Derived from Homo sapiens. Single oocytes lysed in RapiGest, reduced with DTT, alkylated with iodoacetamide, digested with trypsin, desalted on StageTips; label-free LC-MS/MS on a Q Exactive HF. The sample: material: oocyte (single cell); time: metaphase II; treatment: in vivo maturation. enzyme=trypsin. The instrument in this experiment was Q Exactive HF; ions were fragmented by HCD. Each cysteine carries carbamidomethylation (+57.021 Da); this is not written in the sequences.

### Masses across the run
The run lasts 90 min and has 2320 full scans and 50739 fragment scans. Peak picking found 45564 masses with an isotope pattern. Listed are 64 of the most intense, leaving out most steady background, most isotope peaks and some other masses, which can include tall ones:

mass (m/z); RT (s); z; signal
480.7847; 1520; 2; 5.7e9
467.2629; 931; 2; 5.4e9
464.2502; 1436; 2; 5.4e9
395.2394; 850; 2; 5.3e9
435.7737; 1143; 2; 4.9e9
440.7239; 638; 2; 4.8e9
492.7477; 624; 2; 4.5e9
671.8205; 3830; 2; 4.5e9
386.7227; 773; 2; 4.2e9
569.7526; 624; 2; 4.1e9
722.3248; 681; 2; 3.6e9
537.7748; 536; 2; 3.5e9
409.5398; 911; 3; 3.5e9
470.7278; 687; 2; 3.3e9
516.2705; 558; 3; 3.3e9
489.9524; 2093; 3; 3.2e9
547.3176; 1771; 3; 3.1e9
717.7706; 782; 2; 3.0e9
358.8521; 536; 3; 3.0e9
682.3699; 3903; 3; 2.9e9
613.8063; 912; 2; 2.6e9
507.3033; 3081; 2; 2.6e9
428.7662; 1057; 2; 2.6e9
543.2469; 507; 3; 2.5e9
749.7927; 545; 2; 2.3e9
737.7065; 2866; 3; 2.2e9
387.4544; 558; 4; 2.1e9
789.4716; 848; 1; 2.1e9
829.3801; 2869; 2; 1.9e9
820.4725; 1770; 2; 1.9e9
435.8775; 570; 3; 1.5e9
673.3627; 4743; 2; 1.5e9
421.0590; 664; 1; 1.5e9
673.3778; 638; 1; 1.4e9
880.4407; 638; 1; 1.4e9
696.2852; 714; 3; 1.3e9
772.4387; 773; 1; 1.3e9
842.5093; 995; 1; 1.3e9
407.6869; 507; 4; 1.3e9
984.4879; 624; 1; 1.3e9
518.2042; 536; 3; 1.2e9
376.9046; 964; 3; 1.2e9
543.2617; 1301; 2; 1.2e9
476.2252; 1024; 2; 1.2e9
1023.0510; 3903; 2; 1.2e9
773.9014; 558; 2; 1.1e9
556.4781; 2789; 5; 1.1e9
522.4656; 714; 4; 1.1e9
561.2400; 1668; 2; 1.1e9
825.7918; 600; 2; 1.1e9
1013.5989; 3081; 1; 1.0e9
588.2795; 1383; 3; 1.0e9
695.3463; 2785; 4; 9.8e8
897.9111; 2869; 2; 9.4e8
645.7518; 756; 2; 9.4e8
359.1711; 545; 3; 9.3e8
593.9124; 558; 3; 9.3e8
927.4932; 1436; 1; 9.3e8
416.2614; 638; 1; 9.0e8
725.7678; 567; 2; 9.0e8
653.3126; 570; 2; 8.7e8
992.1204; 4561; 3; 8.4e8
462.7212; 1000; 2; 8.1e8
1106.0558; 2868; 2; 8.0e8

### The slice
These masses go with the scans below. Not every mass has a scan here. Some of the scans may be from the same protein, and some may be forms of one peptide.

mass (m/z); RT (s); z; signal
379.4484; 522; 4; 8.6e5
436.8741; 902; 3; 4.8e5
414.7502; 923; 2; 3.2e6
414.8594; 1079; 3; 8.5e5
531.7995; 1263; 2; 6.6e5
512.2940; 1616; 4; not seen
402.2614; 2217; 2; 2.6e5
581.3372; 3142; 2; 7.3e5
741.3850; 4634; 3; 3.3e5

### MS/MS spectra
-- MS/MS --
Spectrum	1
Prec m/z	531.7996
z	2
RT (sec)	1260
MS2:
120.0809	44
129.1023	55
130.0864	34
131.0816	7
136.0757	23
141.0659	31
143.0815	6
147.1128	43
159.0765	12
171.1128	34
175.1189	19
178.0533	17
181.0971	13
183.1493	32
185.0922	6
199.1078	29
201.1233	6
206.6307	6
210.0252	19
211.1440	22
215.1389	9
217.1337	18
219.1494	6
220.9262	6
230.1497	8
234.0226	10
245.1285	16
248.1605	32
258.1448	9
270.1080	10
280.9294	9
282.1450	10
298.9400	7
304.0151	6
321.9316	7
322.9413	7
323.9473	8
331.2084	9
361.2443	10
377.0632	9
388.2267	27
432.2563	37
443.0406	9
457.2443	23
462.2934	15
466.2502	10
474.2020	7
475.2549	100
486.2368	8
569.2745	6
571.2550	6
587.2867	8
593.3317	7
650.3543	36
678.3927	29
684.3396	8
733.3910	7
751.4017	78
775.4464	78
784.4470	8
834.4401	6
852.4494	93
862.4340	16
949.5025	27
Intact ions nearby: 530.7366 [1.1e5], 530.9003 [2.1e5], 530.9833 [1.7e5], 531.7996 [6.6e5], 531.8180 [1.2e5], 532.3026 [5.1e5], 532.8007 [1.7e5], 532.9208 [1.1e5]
Top hit: LPTTGMTITK
Confidence: confident
Not ruled out: none
From: Rho guanine nucleotide exchange factor 7 (ARHGEF7, Q14155)
Interpreted peaks:
mz,ion
129.1023,y1-H2O
130.0864,y1-NH3
131.0816,internal TG-CO
141.0659,internal TG-H2O
147.1128,y1
159.0765,internal TG
171.1128,internal PT-CO
181.0971,internal PT-H2O
183.1493,a2
199.1078,internal PT
211.1440,b2
215.1389,internal TI
230.1497,y2-H2O
248.1605,y2
361.2443,y3
462.2934,y4
466.2502,y9-H2O++
475.2549,y9++
593.3317,y5
650.3543,y6
684.3396,b7-H2O
733.3910,y7-H2O
751.4017,y7
834.4401,y8-H2O
852.4494,y8
949.5025,y9

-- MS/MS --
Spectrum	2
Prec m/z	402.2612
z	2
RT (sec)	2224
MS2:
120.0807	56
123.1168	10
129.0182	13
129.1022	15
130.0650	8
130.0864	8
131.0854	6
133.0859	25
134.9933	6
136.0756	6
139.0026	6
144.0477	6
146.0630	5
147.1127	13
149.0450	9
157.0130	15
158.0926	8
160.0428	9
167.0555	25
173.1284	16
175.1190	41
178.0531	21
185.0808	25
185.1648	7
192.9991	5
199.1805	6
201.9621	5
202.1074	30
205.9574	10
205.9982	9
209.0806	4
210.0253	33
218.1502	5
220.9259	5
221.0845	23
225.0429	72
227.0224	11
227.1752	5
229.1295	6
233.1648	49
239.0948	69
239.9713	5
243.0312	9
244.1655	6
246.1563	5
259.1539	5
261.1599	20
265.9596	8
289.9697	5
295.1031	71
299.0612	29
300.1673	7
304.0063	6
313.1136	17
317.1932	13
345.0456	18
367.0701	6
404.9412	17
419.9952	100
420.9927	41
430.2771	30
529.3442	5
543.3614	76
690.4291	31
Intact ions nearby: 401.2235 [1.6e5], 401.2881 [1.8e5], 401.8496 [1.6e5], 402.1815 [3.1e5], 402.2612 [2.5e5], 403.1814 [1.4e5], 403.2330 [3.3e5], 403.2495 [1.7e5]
Top hit: IFLLAAR
Confidence: confident
Not ruled out: none
From: Tubby-related protein 3 (TULP3, O75386)
Interpreted peaks:
mz,ion
120.0807,Imm-F
158.0926,y1-NH3
175.1190,y1
229.1295,y2-NH3
233.1648,a2
246.1563,y2
261.1599,b2
300.1673,y3-NH3
317.1932,y3
430.2771,y4
543.3614,y5
690.4291,y6

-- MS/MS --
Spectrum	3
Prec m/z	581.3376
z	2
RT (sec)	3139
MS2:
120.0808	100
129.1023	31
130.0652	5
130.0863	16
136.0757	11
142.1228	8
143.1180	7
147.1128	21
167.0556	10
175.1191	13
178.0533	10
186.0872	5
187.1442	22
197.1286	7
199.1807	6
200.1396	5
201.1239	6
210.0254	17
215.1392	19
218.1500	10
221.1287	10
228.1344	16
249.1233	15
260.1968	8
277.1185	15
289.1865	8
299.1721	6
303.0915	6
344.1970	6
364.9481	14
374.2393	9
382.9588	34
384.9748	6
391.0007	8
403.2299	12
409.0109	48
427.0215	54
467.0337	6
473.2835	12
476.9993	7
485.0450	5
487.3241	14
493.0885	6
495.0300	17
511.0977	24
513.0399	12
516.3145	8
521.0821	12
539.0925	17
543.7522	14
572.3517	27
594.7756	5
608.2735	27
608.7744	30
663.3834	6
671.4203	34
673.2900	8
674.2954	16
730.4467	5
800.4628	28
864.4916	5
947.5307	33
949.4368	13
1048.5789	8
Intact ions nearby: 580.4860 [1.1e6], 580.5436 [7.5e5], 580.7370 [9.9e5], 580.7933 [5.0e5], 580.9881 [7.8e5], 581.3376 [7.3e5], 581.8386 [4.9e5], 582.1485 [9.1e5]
Top hit: LTFEVVNLAR
Confidence: confident
Not ruled out: none
From: Inositol 1,4,5-trisphosphate-gated calcium channel ITPR1 (ITPR1, Q14643)
Interpreted peaks:
mz,ion
120.0808,Imm-F
175.1191,y1
187.1442,a2
197.1286,b2-H2O
215.1392,b2
299.1721,internal NLA
344.1970,b3-H2O
473.2835,y4
572.3517,y5
671.4203,y6
800.4628,y7
947.5307,y8
1048.5789,y9

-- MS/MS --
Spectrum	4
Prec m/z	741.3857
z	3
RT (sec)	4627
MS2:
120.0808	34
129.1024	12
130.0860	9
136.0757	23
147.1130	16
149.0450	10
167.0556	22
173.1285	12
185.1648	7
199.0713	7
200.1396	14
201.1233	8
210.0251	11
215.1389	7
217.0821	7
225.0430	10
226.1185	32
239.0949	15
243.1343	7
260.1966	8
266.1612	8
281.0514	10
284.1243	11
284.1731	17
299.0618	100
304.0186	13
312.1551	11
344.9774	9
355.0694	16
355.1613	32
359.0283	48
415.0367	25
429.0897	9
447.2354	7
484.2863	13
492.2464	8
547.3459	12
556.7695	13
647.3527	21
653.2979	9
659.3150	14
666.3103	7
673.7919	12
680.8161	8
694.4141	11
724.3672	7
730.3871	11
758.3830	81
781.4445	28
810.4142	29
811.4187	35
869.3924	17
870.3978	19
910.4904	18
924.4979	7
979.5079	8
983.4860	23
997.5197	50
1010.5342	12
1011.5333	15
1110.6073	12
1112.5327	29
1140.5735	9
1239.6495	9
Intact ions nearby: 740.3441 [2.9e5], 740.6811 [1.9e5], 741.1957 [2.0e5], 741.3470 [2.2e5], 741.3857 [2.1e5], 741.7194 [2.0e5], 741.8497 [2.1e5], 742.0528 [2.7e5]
Top hit: KGNFPDVPQELSESFSSLLK
Confidence: confident
Not ruled out: none
From: Wee1-like protein kinase 2 (WEE2, P0C1S8)
Interpreted peaks:
mz,ion
120.0808,Imm-F
129.1024,y1-H2O
130.0860,y1-NH3
147.1130,y1
260.1966,y2
312.1551,internal PDV
355.1613,internal PQE
447.2354,b4
492.2464,b9++
547.3459,y5
556.7695,b10++
659.3150,b6
666.3103,internal PDVPQE
694.4141,y6
724.3672,y13-NH3++
730.3871,a7
758.3830,b7
781.4445,y7
910.4904,y8
979.5079,y9-H2O
983.4860,b9
997.5197,y9
1110.6073,y10
1112.5327,b10
1239.6495,y11

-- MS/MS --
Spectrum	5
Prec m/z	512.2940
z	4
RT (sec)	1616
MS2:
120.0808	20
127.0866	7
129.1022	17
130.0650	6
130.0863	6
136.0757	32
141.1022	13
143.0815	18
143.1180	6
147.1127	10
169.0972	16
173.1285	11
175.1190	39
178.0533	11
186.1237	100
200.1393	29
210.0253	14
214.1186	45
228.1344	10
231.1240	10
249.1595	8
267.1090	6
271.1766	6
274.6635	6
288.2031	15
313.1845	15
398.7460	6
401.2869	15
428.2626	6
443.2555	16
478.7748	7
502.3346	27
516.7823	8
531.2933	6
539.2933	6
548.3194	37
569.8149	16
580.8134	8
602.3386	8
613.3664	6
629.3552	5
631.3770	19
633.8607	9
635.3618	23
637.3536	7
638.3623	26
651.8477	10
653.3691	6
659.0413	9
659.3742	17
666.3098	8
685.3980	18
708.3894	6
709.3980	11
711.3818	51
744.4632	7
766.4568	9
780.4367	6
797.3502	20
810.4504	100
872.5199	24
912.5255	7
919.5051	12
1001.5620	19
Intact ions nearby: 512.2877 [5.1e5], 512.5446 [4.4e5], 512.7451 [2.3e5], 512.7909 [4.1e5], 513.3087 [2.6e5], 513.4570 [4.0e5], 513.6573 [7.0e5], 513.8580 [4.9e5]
Top hit: AAVGRPLDKHEGALETLLR
Confidence: confident
Not ruled out: none
From: Programmed cell death 6-interacting protein (PDCD6IP, Q8WUM4)
Interpreted peaks:
mz,ion
143.0815,b2
175.1190,y1
228.1344,internal AVG
271.1766,y2-NH3
288.2031,y2
401.2869,y3
502.3346,y4
531.2933,y14+++
569.8149,y10++
602.3386,y16+++
613.3664,y5-H2O
631.3770,y5
633.8607,y11++
635.3618,y17+++
651.8477,b13++
659.0413,y18+++
659.3742,y18+++ isotope
708.3894,b14++
744.4632,y6
780.4367,b8
872.5199,y8
1001.5620,y9

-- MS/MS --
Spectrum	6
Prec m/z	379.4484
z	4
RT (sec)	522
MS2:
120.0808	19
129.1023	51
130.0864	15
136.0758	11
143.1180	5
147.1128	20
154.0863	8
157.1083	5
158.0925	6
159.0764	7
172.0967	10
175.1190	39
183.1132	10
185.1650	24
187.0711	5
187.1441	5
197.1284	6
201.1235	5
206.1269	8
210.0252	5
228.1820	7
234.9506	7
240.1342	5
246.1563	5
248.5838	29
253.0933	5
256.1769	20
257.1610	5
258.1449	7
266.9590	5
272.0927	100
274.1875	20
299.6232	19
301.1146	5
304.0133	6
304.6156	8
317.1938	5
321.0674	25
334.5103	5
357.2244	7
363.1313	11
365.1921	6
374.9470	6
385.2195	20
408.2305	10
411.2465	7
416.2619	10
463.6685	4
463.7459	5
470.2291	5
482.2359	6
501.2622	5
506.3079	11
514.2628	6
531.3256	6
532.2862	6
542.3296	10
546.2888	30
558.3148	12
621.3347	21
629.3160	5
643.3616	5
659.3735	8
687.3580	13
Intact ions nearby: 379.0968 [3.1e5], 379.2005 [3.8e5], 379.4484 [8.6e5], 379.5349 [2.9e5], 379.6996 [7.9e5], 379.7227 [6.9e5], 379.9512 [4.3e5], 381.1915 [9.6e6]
Top hit: RVEEGEKEFHVR
Confidence: confident
Not ruled out: none
From: Platelet-activating factor acetylhydrolase 2, cytoplasmic (PAFAH2, Q99487)
Interpreted peaks:
mz,ion
120.0808,b2-NH3++
157.1083,y1-H2O
158.0925,y1-NH3
175.1190,y1
206.1269,y3++
228.1820,a2
256.1769,b2
257.1610,y2-NH3
274.1875,y2
334.5103,y8+++
357.2244,a3
374.9470,p-H2O++++
385.2195,b3
408.2305,y6++
411.2465,y3
463.7459,y7-H2O++
470.2291,b8-H2O++
501.2622,y8++
514.2628,b4
558.3148,y4
687.3580,y5

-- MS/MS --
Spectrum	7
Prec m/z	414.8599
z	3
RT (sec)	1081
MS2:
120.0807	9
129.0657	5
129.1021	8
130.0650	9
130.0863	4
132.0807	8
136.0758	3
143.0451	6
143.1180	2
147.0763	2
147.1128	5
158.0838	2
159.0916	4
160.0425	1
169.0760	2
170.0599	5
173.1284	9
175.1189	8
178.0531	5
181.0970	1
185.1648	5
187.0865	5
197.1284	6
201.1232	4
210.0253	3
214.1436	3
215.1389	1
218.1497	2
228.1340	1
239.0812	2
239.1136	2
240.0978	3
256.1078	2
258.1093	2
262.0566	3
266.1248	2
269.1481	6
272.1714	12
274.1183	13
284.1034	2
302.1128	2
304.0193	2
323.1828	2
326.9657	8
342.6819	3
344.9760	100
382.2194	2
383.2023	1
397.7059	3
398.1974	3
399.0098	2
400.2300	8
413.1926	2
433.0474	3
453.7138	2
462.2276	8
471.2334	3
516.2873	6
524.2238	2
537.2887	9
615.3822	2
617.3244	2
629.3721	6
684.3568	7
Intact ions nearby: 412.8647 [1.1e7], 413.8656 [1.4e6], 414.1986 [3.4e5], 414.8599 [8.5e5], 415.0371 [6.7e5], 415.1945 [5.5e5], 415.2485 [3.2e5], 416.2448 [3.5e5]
Top hit: DWEQFHQPR
Confidence: confident
Not ruled out: none
From: dCTP pyrophosphatase 1 (DCTPP1, Q9H773)
Interpreted peaks:
mz,ion
120.0807,Imm-F
159.0916,Imm-W
175.1189,y1
269.1481,y4++
272.1714,y2
274.1183,a2
284.1034,b2-H2O
302.1128,b2
342.6819,y5++
382.2194,y3-H2O
383.2023,y3-NH3
398.1974,y6-NH3++
400.2300,y3
413.1926,internal QFH
462.2276,y7-H2O++
471.2334,y7++
537.2887,y4
684.3568,y5

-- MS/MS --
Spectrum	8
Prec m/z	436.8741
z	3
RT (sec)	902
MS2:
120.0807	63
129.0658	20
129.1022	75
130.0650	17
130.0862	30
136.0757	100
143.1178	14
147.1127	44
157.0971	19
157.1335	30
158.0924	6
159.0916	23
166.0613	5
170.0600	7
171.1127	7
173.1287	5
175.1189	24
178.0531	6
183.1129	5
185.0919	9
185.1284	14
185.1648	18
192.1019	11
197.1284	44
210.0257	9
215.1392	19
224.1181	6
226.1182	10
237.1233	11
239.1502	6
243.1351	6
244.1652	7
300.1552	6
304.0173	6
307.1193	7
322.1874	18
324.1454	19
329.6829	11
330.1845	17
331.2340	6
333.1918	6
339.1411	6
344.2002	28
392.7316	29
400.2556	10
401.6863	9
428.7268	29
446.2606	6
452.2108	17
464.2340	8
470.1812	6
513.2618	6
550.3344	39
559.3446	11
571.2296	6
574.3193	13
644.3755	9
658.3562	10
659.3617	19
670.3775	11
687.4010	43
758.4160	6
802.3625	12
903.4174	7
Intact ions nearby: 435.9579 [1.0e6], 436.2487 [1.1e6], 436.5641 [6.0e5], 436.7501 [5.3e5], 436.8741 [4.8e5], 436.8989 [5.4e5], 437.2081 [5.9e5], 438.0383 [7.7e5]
Top hit: EIYTSNHMWK
Confidence: confident
Not ruled out: none
From: Inositol 1,4,5-trisphosphate-gated calcium channel ITPR1 (ITPR1, Q14643)
Interpreted peaks:
mz,ion
129.1022,y1-H2O
130.0862,y1-NH3
136.0757,Imm-Y
147.1127,y1
159.0916,Imm-W
215.1392,a2
243.1351,b2
333.1918,y2
339.1411,internal SNH
401.6863,y6++
452.2108,y7++
464.2340,y3
470.1812,internal SNHM
802.3625,y6
903.4174,y7
Likely interfering peptide: SPQLDALK/2 at m/z 436.25, with b2 185.0919, y3 331.2340, y4 446.2606, y5 559.3446, y6 687.4010

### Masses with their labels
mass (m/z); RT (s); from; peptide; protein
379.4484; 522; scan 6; RVEEGEKEFHVR; PAFAH2
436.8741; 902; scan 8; EIYTSNHMWK; ITPR1
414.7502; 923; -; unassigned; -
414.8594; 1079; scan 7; DWEQFHQPR; DCTPP1
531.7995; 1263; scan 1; LPTTGMTITK; ARHGEF7
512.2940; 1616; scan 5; AAVGRPLDKHEGALETLLR; PDCD6IP
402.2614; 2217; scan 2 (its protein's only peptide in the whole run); IFLLAAR; TULP3 (rests on one peptide)
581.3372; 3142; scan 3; LTFEVVNLAR; ITPR1
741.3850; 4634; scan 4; KGNFPDVPQELSESFSSLLK; WEE2

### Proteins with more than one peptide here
- Scans 3 and 8: 2 peptides of Inositol 1,4,5-trisphosphate-gated calcium channel ITPR1 (ITPR1, Q14643). These scans cover residues 863-872 and 1449-1458 of its 2758 residues.